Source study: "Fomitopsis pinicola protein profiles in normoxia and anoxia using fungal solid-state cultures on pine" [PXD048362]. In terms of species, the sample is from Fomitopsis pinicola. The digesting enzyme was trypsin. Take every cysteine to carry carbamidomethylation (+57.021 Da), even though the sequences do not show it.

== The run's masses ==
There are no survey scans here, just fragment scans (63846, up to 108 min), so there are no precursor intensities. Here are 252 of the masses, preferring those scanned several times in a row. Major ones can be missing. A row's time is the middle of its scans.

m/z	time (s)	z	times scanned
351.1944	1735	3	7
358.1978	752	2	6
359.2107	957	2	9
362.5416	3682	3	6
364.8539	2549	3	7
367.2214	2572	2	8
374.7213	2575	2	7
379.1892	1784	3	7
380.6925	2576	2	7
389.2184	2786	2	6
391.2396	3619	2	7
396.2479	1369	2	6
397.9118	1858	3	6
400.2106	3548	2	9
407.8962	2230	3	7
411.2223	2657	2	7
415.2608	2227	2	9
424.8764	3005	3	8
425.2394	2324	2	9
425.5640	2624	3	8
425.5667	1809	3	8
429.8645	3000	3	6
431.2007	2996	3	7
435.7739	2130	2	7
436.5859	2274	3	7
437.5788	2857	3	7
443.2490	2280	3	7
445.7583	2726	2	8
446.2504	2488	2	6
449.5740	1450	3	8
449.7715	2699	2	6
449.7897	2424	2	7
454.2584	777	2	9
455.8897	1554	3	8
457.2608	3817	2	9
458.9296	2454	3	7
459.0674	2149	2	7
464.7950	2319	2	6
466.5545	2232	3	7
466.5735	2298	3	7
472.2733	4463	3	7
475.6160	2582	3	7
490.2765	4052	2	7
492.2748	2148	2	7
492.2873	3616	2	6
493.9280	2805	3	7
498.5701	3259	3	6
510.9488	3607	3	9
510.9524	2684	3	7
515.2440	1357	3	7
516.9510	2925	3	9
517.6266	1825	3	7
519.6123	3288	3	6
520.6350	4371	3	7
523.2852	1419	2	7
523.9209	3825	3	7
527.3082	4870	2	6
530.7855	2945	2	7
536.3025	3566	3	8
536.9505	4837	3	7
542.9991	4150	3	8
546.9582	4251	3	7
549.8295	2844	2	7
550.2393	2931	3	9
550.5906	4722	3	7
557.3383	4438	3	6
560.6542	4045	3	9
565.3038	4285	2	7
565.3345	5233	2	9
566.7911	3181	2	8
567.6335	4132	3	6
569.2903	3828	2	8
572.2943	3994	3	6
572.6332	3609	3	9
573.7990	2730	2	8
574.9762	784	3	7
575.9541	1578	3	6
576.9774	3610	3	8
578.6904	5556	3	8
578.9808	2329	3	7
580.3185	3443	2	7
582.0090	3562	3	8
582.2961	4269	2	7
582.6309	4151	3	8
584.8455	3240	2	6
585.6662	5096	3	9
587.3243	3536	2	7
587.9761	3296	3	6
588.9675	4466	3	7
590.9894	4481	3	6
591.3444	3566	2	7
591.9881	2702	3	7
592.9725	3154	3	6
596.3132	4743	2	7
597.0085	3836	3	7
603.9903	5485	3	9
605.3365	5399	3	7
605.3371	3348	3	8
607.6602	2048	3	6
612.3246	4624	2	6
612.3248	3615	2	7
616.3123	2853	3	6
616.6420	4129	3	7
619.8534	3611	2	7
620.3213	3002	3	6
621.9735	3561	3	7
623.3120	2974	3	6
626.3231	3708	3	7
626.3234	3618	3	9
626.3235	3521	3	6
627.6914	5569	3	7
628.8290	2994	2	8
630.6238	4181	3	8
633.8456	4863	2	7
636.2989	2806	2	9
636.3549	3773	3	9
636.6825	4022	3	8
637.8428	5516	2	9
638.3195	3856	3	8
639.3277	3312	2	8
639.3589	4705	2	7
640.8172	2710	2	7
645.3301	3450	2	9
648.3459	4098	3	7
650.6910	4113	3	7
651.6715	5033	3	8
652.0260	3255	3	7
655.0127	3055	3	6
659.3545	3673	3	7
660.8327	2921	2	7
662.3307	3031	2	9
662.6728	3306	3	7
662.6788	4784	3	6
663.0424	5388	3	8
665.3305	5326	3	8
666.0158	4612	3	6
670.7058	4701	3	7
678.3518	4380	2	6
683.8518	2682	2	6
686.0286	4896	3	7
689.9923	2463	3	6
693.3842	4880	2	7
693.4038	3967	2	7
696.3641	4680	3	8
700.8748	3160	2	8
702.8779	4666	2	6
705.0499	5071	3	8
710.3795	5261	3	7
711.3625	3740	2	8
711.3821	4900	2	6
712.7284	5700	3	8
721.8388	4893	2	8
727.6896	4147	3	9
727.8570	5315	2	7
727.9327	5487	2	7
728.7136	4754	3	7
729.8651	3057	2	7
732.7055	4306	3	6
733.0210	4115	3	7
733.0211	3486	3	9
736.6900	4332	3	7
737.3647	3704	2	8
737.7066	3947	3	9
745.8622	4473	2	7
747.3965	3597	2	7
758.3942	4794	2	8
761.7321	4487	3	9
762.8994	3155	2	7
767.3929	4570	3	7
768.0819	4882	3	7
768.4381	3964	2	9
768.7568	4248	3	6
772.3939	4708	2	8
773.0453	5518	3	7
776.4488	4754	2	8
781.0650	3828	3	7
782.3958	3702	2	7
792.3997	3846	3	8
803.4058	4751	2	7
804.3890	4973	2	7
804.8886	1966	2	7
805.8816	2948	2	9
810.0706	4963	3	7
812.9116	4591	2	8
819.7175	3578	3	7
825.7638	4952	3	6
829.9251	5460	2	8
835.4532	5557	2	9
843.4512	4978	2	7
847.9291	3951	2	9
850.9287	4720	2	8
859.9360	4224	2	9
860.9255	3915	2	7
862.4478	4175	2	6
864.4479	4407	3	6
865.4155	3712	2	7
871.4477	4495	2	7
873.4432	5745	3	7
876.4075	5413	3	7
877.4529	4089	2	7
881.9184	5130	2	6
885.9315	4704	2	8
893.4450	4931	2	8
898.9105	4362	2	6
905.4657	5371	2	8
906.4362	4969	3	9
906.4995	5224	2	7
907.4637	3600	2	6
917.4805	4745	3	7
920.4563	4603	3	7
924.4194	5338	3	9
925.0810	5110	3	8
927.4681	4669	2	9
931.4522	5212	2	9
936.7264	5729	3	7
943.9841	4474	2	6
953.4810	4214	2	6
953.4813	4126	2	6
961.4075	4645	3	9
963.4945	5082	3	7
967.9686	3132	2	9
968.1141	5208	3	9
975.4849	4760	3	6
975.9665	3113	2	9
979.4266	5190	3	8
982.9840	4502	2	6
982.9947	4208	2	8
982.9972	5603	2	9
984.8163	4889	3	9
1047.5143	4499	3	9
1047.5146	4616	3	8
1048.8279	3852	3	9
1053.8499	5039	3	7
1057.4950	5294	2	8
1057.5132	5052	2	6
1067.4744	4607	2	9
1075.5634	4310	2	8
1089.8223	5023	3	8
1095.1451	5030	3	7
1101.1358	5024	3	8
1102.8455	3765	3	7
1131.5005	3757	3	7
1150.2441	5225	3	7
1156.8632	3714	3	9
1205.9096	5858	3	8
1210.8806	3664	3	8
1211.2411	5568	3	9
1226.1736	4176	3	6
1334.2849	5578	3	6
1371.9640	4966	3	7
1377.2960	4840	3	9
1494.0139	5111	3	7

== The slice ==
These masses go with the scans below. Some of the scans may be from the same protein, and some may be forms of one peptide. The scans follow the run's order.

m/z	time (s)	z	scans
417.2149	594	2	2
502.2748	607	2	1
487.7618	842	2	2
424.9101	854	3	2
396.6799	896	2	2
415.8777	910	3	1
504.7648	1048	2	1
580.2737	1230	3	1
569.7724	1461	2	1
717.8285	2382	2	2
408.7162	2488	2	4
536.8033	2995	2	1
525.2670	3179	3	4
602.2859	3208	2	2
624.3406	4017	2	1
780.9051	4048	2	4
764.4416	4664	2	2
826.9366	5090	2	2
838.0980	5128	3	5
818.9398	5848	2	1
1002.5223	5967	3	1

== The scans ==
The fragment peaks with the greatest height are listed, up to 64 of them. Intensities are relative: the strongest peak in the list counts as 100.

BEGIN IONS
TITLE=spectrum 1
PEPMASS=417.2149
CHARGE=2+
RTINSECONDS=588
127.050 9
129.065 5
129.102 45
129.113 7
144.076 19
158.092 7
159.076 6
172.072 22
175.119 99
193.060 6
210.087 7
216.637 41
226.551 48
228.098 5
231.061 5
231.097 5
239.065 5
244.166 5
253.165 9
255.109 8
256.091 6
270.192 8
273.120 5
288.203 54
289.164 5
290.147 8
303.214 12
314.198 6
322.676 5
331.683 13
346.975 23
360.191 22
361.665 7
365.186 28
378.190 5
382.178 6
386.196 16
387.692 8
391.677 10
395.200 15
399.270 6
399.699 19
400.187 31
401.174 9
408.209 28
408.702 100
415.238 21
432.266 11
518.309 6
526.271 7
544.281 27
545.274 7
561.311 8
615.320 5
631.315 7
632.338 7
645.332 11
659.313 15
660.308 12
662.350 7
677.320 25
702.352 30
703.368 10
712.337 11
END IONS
Putative peptide: NGTETRR
Confidence: 98%
Alternatives: none
From: Ketol-acid reductoisomerase, mitochondrial (FOMPIDRAFT_1024953, S8E2N2, Fomitopsis schrenkii)
Ion assignments:
175.119 → y1
432.266 → y3
561.311 → y4
662.350 → y5
331.683 → y5 2+
360.191 → y6 2+
172.072 → b2
273.120 → b3
659.313 → b6
158.092 → y1-NH3
314.198 → y2-NH3
415.238 → y3-NH3
544.281 → y4-NH3
645.332 → y5-NH3
322.676 → y5-H2O 2+
702.352 → y6-NH3
255.109 → b3-H2O
256.091 → b3-NH3
144.076 → a2
631.315 → a6
408.209 → parent-H2O 2+
408.702 → parent-NH3 2+
159.076 → internal-GT
231.097 → internal-TE
129.113 → immonium R

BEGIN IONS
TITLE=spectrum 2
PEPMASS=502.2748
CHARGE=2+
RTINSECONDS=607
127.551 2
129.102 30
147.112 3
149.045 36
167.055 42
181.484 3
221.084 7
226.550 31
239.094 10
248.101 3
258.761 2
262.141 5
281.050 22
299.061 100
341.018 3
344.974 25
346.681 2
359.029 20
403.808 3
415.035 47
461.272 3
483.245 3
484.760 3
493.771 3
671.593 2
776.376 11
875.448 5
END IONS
Putative peptide: KVAEDKADK
Confidence: 90%
Alternatives: none
From: Histidine kinase/HSP90-like ATPase domain-containing protein (FOMPIDRAFT_1109676, S8EQ62, Fomitopsis schrenkii)
Ion assignments:
147.112 → y1
262.141 → y2
461.272 → y4
776.376 → y7
875.448 → y8
129.102 → y1-H2O
493.771 → parent-NH3 2+

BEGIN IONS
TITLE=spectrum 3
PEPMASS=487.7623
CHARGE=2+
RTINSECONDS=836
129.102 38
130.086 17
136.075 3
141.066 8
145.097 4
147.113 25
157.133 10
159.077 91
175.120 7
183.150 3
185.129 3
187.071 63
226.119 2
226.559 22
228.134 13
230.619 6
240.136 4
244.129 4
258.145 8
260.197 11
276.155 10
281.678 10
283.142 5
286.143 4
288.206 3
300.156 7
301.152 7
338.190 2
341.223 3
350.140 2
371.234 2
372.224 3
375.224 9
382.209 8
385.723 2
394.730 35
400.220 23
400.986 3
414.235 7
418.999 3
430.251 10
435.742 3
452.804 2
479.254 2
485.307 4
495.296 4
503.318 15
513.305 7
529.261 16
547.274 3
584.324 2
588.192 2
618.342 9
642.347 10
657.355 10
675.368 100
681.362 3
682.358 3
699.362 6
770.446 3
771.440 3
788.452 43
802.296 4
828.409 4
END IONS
Putative peptide: DALGDKVEK
Confidence: 99%
Alternatives: none
From: Histidine kinase/HSP90-like ATPase domain-containing protein (FOMPIDRAFT_1109676, S8EQ62, Fomitopsis schrenkii)
Ion assignments:
147.113 → y1
276.155 → y2
375.224 → y3
503.318 → y4
618.342 → y5
675.368 → y6
338.190 → y6 2+
788.452 → y7
394.730 → y7 2+
430.251 → y8 2+
187.071 → b2
300.156 → b3
699.362 → b7
828.409 → b8
129.102 → y1-H2O
130.086 → y1-NH3
258.145 → y2-H2O
485.307 → y4-H2O
657.355 → y6-H2O
770.446 → y7-H2O
385.723 → y7-H2O 2+
681.362 → b7-H2O
159.077 → a2
479.254 → parent-NH3 2+
157.133 → internal-AL-CO
185.129 → internal-AL
244.129 → internal-DK
301.152 → internal-GDK
400.220 → internal-GDKV
414.235 → internal-LGDK

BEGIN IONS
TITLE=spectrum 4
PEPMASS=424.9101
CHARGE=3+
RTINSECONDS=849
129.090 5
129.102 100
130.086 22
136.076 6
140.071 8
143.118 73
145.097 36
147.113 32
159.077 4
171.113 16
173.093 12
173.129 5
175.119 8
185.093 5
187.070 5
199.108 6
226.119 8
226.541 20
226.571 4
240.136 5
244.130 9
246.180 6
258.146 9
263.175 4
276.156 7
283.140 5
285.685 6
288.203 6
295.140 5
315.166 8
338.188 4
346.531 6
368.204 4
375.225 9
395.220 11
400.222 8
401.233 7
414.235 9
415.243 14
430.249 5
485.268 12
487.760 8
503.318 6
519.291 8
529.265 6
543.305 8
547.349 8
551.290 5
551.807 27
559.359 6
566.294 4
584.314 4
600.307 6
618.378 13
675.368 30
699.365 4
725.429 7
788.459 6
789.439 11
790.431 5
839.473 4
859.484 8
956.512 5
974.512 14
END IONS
Against scan 3, the neutral mass is about 298.20 Da heavier. Recurring here: scan 3's y1, y2, y3, y4, y6, y6 2+, y7 and y8 2+. Moved by the same mass: scan 3's b2 to 485.268 (b5 here).
Putative peptide: AVKDALGDKVEK
Confidence: 99%
Alternatives: none
From: Histidine kinase/HSP90-like ATPase domain-containing protein (FOMPIDRAFT_1109676, S8EQ62, Fomitopsis schrenkii)
Ion assignments:
147.113 → y1
276.156 → y2
375.225 → y3
503.318 → y4
675.368 → y6
338.188 → y6 2+
788.459 → y7
859.484 → y8
430.249 → y8 2+
974.512 → y9
487.760 → y9 2+
551.807 → y10 2+
401.233 → y11 3+
171.113 → b2
414.235 → b4
485.268 → b5
129.102 → y1-H2O
130.086 → y1-NH3
258.146 → y2-H2O
956.512 → y9-H2O
543.305 → y10-NH3 2+
199.108 → b4-NH3 2+
143.118 → a2
159.077 → internal-DA-CO
187.070 → internal-DA
244.130 → internal-KD
315.166 → internal-KDA
400.222 → internal-GDKV

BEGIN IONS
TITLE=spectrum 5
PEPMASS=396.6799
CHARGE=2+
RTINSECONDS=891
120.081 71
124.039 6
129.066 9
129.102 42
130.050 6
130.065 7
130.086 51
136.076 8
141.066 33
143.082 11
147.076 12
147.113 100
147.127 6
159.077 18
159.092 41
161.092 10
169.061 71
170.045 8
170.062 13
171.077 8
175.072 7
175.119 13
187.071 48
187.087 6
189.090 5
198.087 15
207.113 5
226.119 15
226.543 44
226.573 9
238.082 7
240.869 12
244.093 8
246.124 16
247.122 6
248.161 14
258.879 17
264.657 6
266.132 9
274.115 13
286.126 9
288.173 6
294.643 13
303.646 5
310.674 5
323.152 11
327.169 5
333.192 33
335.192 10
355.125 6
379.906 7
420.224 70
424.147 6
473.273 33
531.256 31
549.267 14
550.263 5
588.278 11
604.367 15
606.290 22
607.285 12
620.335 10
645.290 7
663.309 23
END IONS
Putative peptide: EGGESWK
Confidence: 99%
Alternatives: none
From: Ketol-acid reductoisomerase, mitochondrial (FOMPIDRAFT_1024953, S8E2N2, Fomitopsis schrenkii)
Ion assignments:
147.113 → y1
333.192 → y2
420.224 → y3
549.267 → y4
606.290 → y5
303.646 → y5 2+
663.309 → y6
187.071 → b2
244.093 → b3
129.102 → y1-H2O
130.086 → y1-NH3
531.256 → y4-H2O
266.132 → y4-H2O 2+
588.278 → y5-H2O
294.643 → y5-H2O 2+
323.152 → y6-H2O 2+
169.061 → b2-H2O
355.125 → b4-H2O
159.077 → a2
159.092 → immonium W
170.062 → b2-H2O iso1

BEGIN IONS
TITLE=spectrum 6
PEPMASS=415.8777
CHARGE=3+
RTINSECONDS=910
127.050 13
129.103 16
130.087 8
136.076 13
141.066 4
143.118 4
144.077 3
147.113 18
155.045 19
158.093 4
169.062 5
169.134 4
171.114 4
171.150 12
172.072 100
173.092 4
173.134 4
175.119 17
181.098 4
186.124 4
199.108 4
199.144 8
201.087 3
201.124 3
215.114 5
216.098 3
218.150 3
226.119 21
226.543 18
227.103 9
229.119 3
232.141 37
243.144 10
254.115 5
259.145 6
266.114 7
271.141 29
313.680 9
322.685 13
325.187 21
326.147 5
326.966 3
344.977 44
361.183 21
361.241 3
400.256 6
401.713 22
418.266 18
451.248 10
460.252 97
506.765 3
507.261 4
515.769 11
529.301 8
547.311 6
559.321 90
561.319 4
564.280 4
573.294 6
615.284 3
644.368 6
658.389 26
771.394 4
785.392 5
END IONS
Putative peptide: TNEVGLDREGR
Confidence: 50%
Alternatives: TNEVGIDREGR (prob. 50%)
Leucine and isoleucine cannot be told apart here.
From: Electron transfer flavoprotein-ubiquinone oxidoreductase (FOMPIDRAFT_136473, S8DRY2, Fomitopsis schrenkii)
Ion assignments (top candidate):
175.119 → y1
232.141 → y2
361.183 → y3
181.098 → y3 2+
259.145 → y4 2+
401.713 → y7 2+
451.248 → y8 2+
515.769 → y9 2+
216.098 → b2
158.093 → y1-NH3
215.114 → y2-NH3
615.284 → y5-NH3
785.392 → y7-NH3
506.765 → y9-H2O 2+
564.280 → y10-NH3 2+
Another precursor seems to contribute: GNVVVEGR/2 at m/z 415.23, with b2 172.072, b3 271.141, y4 460.252, y5 559.321, y6 658.389

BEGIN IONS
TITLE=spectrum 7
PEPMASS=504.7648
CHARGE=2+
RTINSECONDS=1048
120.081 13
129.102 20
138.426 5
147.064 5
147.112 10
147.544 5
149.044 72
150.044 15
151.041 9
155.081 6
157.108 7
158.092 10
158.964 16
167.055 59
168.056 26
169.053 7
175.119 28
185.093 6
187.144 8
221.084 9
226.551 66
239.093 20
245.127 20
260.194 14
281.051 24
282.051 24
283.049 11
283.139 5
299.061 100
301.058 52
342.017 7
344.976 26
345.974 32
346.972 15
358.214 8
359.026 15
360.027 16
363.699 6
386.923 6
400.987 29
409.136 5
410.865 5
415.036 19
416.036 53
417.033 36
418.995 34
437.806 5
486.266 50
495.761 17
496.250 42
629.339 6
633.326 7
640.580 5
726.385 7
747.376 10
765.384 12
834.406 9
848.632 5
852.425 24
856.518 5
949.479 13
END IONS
Putative peptide: RSLEFNSR
Confidence: 99%
Alternatives: none
From: Ketol-acid reductoisomerase, mitochondrial (FOMPIDRAFT_1024953, S8E2N2, Fomitopsis schrenkii)
Ion assignments:
175.119 → y1
765.384 → y6
852.425 → y7
486.266 → b4
633.326 → b5
747.376 → b6
834.406 → b7
157.108 → y1-H2O
158.092 → y1-NH3
245.127 → y2-NH3
495.761 → parent-H2O 2+
496.250 → parent-NH3 2+
120.081 → immonium F

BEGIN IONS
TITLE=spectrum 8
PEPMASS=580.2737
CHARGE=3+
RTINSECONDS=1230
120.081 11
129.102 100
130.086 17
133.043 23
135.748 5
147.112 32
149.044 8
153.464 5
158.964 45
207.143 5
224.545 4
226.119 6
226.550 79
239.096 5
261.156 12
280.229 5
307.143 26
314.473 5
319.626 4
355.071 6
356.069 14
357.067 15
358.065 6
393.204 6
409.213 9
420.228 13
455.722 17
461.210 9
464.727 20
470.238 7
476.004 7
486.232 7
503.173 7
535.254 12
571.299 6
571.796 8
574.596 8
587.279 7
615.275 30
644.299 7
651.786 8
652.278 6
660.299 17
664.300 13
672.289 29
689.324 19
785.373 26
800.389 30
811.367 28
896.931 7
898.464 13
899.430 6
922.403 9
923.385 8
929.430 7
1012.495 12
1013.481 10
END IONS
Putative peptide: AREEEGKQFEDLCK
Confidence: 99%
Alternatives: none
From: Histidine kinase/HSP90-like ATPase domain-containing protein (FOMPIDRAFT_1109676, S8EQ62, Fomitopsis schrenkii)
Ion assignments:
147.112 → y1
307.143 → y2
420.228 → y3
535.254 → y4
664.300 → y5
811.367 → y6
486.232 → b4
615.275 → b5
672.289 → b6
800.389 → b7
464.727 → b8 2+
660.299 → b11 2+
129.102 → y1-H2O
130.086 → y1-NH3
922.403 → y7-NH3
461.210 → y7-H2O 2+
455.722 → b8-H2O 2+
651.786 → b11-NH3 2+
587.279 → a5
644.299 → a6
574.596 → parent-NH3 3+
120.081 → immonium F
133.043 → immonium C(cam)

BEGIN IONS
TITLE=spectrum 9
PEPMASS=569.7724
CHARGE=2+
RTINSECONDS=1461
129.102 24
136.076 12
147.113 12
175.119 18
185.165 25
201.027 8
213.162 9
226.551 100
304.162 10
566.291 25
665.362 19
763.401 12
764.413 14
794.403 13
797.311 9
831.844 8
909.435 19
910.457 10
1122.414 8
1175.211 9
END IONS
Putative peptide: AGTDEVVYER
Confidence: 99%
Alternatives: none
From: Ketol-acid reductoisomerase, mitochondrial (FOMPIDRAFT_1024953, S8E2N2, Fomitopsis schrenkii)
Ion assignments:
175.119 → y1
304.162 → y2
566.291 → y4
665.362 → y5
794.403 → y6
909.435 → y7
136.076 → immonium Y

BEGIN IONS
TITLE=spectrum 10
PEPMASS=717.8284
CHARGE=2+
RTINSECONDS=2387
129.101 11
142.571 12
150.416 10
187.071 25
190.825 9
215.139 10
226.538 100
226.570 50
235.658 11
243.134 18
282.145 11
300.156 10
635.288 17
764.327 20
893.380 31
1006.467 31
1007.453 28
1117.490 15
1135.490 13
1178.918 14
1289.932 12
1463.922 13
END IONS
Putative peptide: EGLELEETEEEK
Confidence: 99%
Alternatives: none
From: Histidine kinase/HSP90-like ATPase domain-containing protein (FOMPIDRAFT_1109676, S8EQ62, Fomitopsis schrenkii)
Ion assignments:
635.288 → y5
764.327 → y6
893.380 → y7
1006.467 → y8
1135.490 → y9
187.071 → b2
300.156 → b3
129.101 → y1-H2O
1117.490 → y9-H2O
282.145 → b3-H2O

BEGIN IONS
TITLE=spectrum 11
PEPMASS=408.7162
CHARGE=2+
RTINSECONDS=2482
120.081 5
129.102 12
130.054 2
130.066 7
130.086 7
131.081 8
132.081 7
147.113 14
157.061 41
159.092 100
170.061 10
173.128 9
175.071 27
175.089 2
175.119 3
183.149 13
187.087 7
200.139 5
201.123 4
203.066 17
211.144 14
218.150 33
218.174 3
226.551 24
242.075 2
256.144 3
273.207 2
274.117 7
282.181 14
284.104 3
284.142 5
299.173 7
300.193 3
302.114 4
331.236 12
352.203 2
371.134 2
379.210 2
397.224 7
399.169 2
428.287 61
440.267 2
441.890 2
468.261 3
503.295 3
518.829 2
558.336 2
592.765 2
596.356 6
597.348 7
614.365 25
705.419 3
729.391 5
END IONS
Putative peptide: SDWPLAK
Confidence: 99%
Alternatives: none
From: Ketol-acid reductoisomerase, mitochondrial (FOMPIDRAFT_1024953, S8E2N2, Fomitopsis schrenkii)
Ion assignments:
147.113 → y1
218.150 → y2
331.236 → y3
428.287 → y4
614.365 → y5
729.391 → y6
203.066 → b2
129.102 → y1-H2O
130.086 → y1-NH3
200.139 → y2-H2O
201.123 → y2-NH3
299.173 → y5-NH3 2+
371.134 → b3-H2O
175.071 → a2
183.149 → internal-PL-CO
211.144 → internal-PL
256.144 → internal-WP-CO
274.117 → internal-DW-CO
282.181 → internal-PLA
284.142 → internal-WP
302.114 → internal-DW
397.224 → internal-WPL
399.169 → internal-DWP
468.261 → internal-WPLA
159.092 → immonium W

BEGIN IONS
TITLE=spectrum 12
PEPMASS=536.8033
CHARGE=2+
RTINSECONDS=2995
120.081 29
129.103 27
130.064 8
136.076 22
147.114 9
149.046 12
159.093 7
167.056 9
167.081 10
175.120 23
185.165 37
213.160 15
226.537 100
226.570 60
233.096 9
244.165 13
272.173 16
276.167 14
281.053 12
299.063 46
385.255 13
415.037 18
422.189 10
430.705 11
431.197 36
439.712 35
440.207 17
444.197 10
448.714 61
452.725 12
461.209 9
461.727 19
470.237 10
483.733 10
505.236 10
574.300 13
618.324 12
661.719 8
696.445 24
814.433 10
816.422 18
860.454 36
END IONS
Putative peptide: VLELINDTR
Confidence: 85%
Alternatives: something unlisted (prob. 15%)
From: Carboxylic ester hydrolase (DAEQUDRAFT_689094, A0A165R8G4, Daedalea quercina)
Ion assignments:
175.120 → y1
276.167 → y2
505.236 → y4
618.324 → y5
860.454 → y7
213.160 → b2
185.165 → a2

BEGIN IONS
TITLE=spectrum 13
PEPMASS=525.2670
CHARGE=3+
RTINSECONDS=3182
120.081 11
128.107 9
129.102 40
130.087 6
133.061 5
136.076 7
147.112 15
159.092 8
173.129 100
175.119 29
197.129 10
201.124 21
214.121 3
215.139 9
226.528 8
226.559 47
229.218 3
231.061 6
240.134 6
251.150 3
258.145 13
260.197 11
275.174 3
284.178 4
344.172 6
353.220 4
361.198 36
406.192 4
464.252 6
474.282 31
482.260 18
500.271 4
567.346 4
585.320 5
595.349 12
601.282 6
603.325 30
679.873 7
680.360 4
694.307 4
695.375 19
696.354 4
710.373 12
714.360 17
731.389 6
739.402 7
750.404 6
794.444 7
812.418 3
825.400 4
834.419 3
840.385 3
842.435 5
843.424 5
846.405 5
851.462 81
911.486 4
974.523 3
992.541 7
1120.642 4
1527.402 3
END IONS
Putative peptide: ELKEIDDQEIWR
Confidence: 90%
Alternatives: EKLEIDDQEIWR (prob. 5%)
These differ by one swap of neighbours.
From: Ketol-acid reductoisomerase, mitochondrial (FOMPIDRAFT_1024953, S8E2N2, Fomitopsis schrenkii)
Ion assignments (top candidate):
175.119 → y1
361.198 → y2
474.282 → y3
603.325 → y4
731.389 → y5
846.405 → y6
500.271 → b4
344.172 → y2-NH3
585.320 → y4-H2O
714.360 → y5-NH3
353.220 → b3-H2O
482.260 → b4-H2O
595.349 → b5-H2O
710.373 → b6-H2O
825.400 → b7-H2O
215.139 → a2
159.092 → immonium W

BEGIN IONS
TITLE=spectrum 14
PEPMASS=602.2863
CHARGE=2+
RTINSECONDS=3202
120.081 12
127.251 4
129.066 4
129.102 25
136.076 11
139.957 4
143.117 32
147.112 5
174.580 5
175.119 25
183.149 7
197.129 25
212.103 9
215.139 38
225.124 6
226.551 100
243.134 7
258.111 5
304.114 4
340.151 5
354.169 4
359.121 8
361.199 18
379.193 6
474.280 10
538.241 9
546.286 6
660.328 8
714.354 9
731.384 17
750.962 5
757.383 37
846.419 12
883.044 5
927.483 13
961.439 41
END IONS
Against scan 13, this peptide measures about 370.22 Da lighter. Shared peaks include scan 13's y1, y2, y3, y5 and y6.
Putative peptide: EIDDQEIWR
Confidence: 99%
Alternatives: none
From: Ketol-acid reductoisomerase, mitochondrial (FOMPIDRAFT_1024953, S8E2N2, Fomitopsis schrenkii)
Ion assignments:
175.119 → y1
361.199 → y2
474.280 → y3
731.384 → y5
846.419 → y6
961.439 → y7
243.134 → b2
714.354 → y5-NH3
225.124 → b2-H2O
340.151 → b3-H2O
215.139 → a2
359.121 → internal-DDQ

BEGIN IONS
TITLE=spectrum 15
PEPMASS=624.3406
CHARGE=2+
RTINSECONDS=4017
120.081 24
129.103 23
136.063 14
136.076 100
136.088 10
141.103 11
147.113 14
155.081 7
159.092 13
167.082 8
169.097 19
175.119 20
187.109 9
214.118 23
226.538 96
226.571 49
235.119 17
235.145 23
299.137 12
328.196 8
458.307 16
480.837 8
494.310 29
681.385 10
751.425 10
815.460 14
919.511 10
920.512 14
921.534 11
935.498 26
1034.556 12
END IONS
Putative peptide: VNVGEYAGLLGR
Confidence: 90%
Alternatives: none
From: Electron transfer flavoprotein-ubiquinone oxidoreductase (FOMPIDRAFT_136473, S8DRY2, Fomitopsis schrenkii)
Ion assignments:
175.119 → y1
458.307 → y4
935.498 → y9
1034.556 → y10
214.118 → b2
328.196 → y3-NH3
136.076 → immonium Y

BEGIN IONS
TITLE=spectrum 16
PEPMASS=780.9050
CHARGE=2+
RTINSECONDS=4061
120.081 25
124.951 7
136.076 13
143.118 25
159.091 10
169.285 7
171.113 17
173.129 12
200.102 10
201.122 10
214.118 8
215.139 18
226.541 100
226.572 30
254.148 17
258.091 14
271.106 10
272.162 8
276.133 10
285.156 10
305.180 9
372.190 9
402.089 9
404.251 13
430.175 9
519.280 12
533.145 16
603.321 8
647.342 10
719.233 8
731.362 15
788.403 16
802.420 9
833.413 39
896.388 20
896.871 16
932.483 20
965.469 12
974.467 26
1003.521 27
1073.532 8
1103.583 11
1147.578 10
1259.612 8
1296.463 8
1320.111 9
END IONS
Putative peptide: GINSSVAVWQDVTGK
Confidence: 99%
Alternatives: none
From: Ketol-acid reductoisomerase, mitochondrial (FOMPIDRAFT_1024953, S8E2N2, Fomitopsis schrenkii)
Ion assignments:
305.180 → y3
404.251 → y4
519.280 → y5
647.342 → y6
833.413 → y7
932.483 → y8
1003.521 → y9
171.113 → b2
285.156 → b3
372.190 → b4
1259.612 → y12-NH3
143.118 → a2
430.175 → internal-WQD
159.091 → immonium W

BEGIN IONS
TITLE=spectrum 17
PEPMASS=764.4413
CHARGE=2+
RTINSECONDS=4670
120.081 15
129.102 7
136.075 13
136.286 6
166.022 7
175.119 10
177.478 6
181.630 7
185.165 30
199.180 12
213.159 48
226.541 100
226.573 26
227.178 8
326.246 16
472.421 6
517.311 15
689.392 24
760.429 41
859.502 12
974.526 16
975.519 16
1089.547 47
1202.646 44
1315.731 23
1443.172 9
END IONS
Putative peptide: VLILDDVATAGTAIR
Confidence: 99%
Alternatives: none
From: orotate phosphoribosyltransferase (FOMPIDRAFT_1129505, S8FEN7, Fomitopsis schrenkii)
Ion assignments:
175.119 → y1
517.311 → y5
689.392 → y7
760.429 → y8
859.502 → y9
974.526 → y10
1089.547 → y11
1202.646 → y12
1315.731 → y13
213.159 → b2
326.246 → b3
185.165 → a2
199.180 → internal-LI-CO
227.178 → internal-LI

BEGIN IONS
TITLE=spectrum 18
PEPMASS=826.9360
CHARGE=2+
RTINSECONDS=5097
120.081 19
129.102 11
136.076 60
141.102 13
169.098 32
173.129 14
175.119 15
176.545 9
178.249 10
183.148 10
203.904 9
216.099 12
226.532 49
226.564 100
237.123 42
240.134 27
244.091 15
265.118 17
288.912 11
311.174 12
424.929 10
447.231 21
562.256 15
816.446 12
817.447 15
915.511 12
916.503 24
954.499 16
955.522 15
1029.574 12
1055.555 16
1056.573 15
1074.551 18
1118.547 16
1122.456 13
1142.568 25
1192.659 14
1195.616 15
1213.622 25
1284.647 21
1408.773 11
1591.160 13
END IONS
Putative peptide: SIPAAASTFAAFELTR
Confidence: 90%
Alternatives: none
From: Mitochondrial carrier (FOMPIDRAFT_1026390, S8DRS3, Fomitopsis schrenkii)
Ion assignments:
175.119 → y1
954.499 → y8
1055.555 → y9
1142.568 → y10
1213.622 → y11
1284.647 → y12
1195.616 → y11-H2O
173.129 → a2
120.081 → immonium F

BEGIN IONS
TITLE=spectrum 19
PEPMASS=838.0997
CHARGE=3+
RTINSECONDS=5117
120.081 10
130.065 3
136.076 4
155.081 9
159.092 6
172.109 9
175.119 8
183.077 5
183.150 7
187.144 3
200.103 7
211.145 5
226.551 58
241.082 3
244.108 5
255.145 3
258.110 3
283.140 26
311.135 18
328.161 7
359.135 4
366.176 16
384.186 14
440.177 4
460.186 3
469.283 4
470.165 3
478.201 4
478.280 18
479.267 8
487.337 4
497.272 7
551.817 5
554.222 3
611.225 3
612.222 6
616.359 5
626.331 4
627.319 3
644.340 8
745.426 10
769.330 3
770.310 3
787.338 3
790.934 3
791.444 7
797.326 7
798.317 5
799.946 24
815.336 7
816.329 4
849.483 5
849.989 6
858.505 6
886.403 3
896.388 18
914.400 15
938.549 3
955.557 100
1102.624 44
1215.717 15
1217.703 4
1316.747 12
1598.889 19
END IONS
Putative peptide: QAQEDGWVPGQTLFPIEEAIKR
Confidence: 99%
Alternatives: none
From: Ketol-acid reductoisomerase, mitochondrial (FOMPIDRAFT_1024953, S8E2N2, Fomitopsis schrenkii)
Ion assignments:
175.119 → y1
487.337 → y4
745.426 → y6
858.505 → y7
955.557 → y8
478.280 → y8 2+
1102.624 → y9
551.817 → y9 2+
1215.717 → y10
1316.747 → y11
1598.889 → y14
799.946 → y14 2+
849.483 → y15 2+
200.103 → b2
328.161 → b3
815.336 → b7
914.400 → b8
469.283 → y8-H2O 2+
790.934 → y14-H2O 2+
791.444 → y14-NH3 2+
183.077 → b2-NH3
311.135 → b3-NH3
440.177 → b4-NH3
554.222 → b5-H2O
612.222 → b6-NH3
797.326 → b7-H2O
798.317 → b7-NH3
896.388 → b8-H2O
172.109 → a2
787.338 → a7
886.403 → a8
155.081 → internal-PG
183.150 → internal-PI-CO
211.145 → internal-PI
244.108 → internal-GW
258.110 → internal-QE
283.140 → internal-PGQ
359.135 → internal-DGW
384.186 → internal-PGQT
497.272 → internal-PGQTL
644.340 → internal-PGQTLF
120.081 → immonium F
159.092 → immonium W
849.989 → y15 2+ iso1

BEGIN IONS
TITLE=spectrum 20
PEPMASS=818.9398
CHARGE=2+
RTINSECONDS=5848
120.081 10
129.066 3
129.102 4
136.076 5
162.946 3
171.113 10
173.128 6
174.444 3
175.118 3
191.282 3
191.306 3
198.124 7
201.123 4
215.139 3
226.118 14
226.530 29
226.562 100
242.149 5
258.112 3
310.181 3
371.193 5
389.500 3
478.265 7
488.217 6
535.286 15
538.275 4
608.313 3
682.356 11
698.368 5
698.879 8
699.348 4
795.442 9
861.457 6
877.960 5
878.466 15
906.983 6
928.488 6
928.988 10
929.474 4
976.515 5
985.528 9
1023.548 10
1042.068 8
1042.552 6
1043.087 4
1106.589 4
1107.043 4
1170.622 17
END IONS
Putative peptide: AGLPQFDILFGPAYK
Confidence: 99%
Alternatives: none
From: orotate phosphoribosyltransferase (FOMPIDRAFT_1129505, S8FEN7, Fomitopsis schrenkii)
Ion assignments:
478.265 → y4
535.286 → y5
682.356 → y6
795.442 → y7
1023.548 → y9
1170.622 → y10
698.368 → y12 2+
129.066 → b2
242.149 → b3
129.102 → y1-H2O
226.118 → internal-GPA
120.081 → immonium F
136.076 → immonium Y

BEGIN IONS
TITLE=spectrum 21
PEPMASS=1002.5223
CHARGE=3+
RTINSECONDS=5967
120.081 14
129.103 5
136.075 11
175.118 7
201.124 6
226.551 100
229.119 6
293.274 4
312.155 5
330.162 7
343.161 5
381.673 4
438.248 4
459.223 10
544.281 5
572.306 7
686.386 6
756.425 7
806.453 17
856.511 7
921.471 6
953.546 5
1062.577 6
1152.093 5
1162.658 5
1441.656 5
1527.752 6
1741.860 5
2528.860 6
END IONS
Putative peptide: DLTFLLFETALLTSGFSLDDPTSFAKR
Confidence: 90%
Alternatives: none
From: Histidine kinase/HSP90-like ATPase domain-containing protein (FOMPIDRAFT_1109676, S8EQ62, Fomitopsis schrenkii)
Ion assignments:
175.118 → y1
806.453 → y7
921.471 → y8
1527.752 → y14
1741.860 → y16
1152.093 → y21 2+
229.119 → b2
330.162 → b3
312.155 → b3-H2O
459.223 → b4-H2O
572.306 → b5-H2O
201.124 → a2
120.081 → immonium F

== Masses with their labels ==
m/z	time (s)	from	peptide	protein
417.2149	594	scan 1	NGTETRR	Ketol-acid reductoisomerase, mitochondrial (S8E2N2)
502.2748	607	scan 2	KVAEDKADK	Histidine kinase/HSP90-like ATPase domain-containing protein (S8EQ62)
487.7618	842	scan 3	DALGDKVEK	Histidine kinase/HSP90-like ATPase domain-containing protein (S8EQ62)
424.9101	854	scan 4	AVKDALGDKVEK	Histidine kinase/HSP90-like ATPase domain-containing protein (S8EQ62)
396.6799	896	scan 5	EGGESWK	Ketol-acid reductoisomerase, mitochondrial (S8E2N2)
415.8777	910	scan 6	TNEVGLDREGR (I or L uncertain)	Electron transfer flavoprotein-ubiquinone oxidoreductase (S8DRY2)
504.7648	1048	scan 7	RSLEFNSR	Ketol-acid reductoisomerase, mitochondrial (S8E2N2)
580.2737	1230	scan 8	AREEEGKQFEDLCK	Histidine kinase/HSP90-like ATPase domain-containing protein (S8EQ62)
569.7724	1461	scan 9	AGTDEVVYER	Ketol-acid reductoisomerase, mitochondrial (S8E2N2)
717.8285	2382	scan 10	EGLELEETEEEK	Histidine kinase/HSP90-like ATPase domain-containing protein (S8EQ62)
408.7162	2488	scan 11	SDWPLAK	Ketol-acid reductoisomerase, mitochondrial (S8E2N2)
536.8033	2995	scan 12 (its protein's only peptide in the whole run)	VLELINDTR	Carboxylic ester hydrolase (A0A165R8G4) (rests on one peptide)
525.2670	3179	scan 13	ELKEIDDQEIWR	Ketol-acid reductoisomerase, mitochondrial (S8E2N2)
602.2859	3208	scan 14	EIDDQEIWR	Ketol-acid reductoisomerase, mitochondrial (S8E2N2)
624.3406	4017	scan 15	VNVGEYAGLLGR	Electron transfer flavoprotein-ubiquinone oxidoreductase (S8DRY2)
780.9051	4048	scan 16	GINSSVAVWQDVTGK	Ketol-acid reductoisomerase, mitochondrial (S8E2N2)
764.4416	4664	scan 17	VLILDDVATAGTAIR	orotate phosphoribosyltransferase (S8FEN7)
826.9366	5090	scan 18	SIPAAASTFAAFELTR	Mitochondrial carrier (S8DRS3)
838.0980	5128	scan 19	QAQEDGWVPGQTLFPIEEAIKR	Ketol-acid reductoisomerase, mitochondrial (S8E2N2)
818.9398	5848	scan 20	AGLPQFDILFGPAYK	orotate phosphoribosyltransferase (S8FEN7)
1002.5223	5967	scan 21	DLTFLLFETALLTSGFSLDDPTSFAKR	Histidine kinase/HSP90-like ATPase domain-containing protein (S8EQ62)

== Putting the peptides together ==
- Scans 1, 5, 7, 9, 11, 13, 14, 16 and 19: 9 peptides of Ketol-acid reductoisomerase, mitochondrial (FOMPIDRAFT_1024953, S8E2N2, Fomitopsis schrenkii). These scans cover residues 62-78, 117-145, 220-234, 356-369 and 379-390 of its 404 residues.
- Scans 2, 3, 4, 8, 10 and 21: 6 peptides of Histidine kinase/HSP90-like ATPase domain-containing protein (FOMPIDRAFT_1109676, S8EQ62, Fomitopsis schrenkii). These scans cover residues 520-531, 533-558, 622-630 and 634-660 of its 702 residues.
- Scans 6 and 15: 2 peptides of Electron transfer flavoprotein-ubiquinone oxidoreductase (FOMPIDRAFT_136473, S8DRY2, Fomitopsis schrenkii). These scans cover residues 188-198 and 524-535 of its 606 residues.
- Scans 17 and 20: 2 peptides of orotate phosphoribosyltransferase (FOMPIDRAFT_1129505, S8FEN7, Fomitopsis schrenkii). These scans cover residues 64-78 and 126-140 of its 222 residues.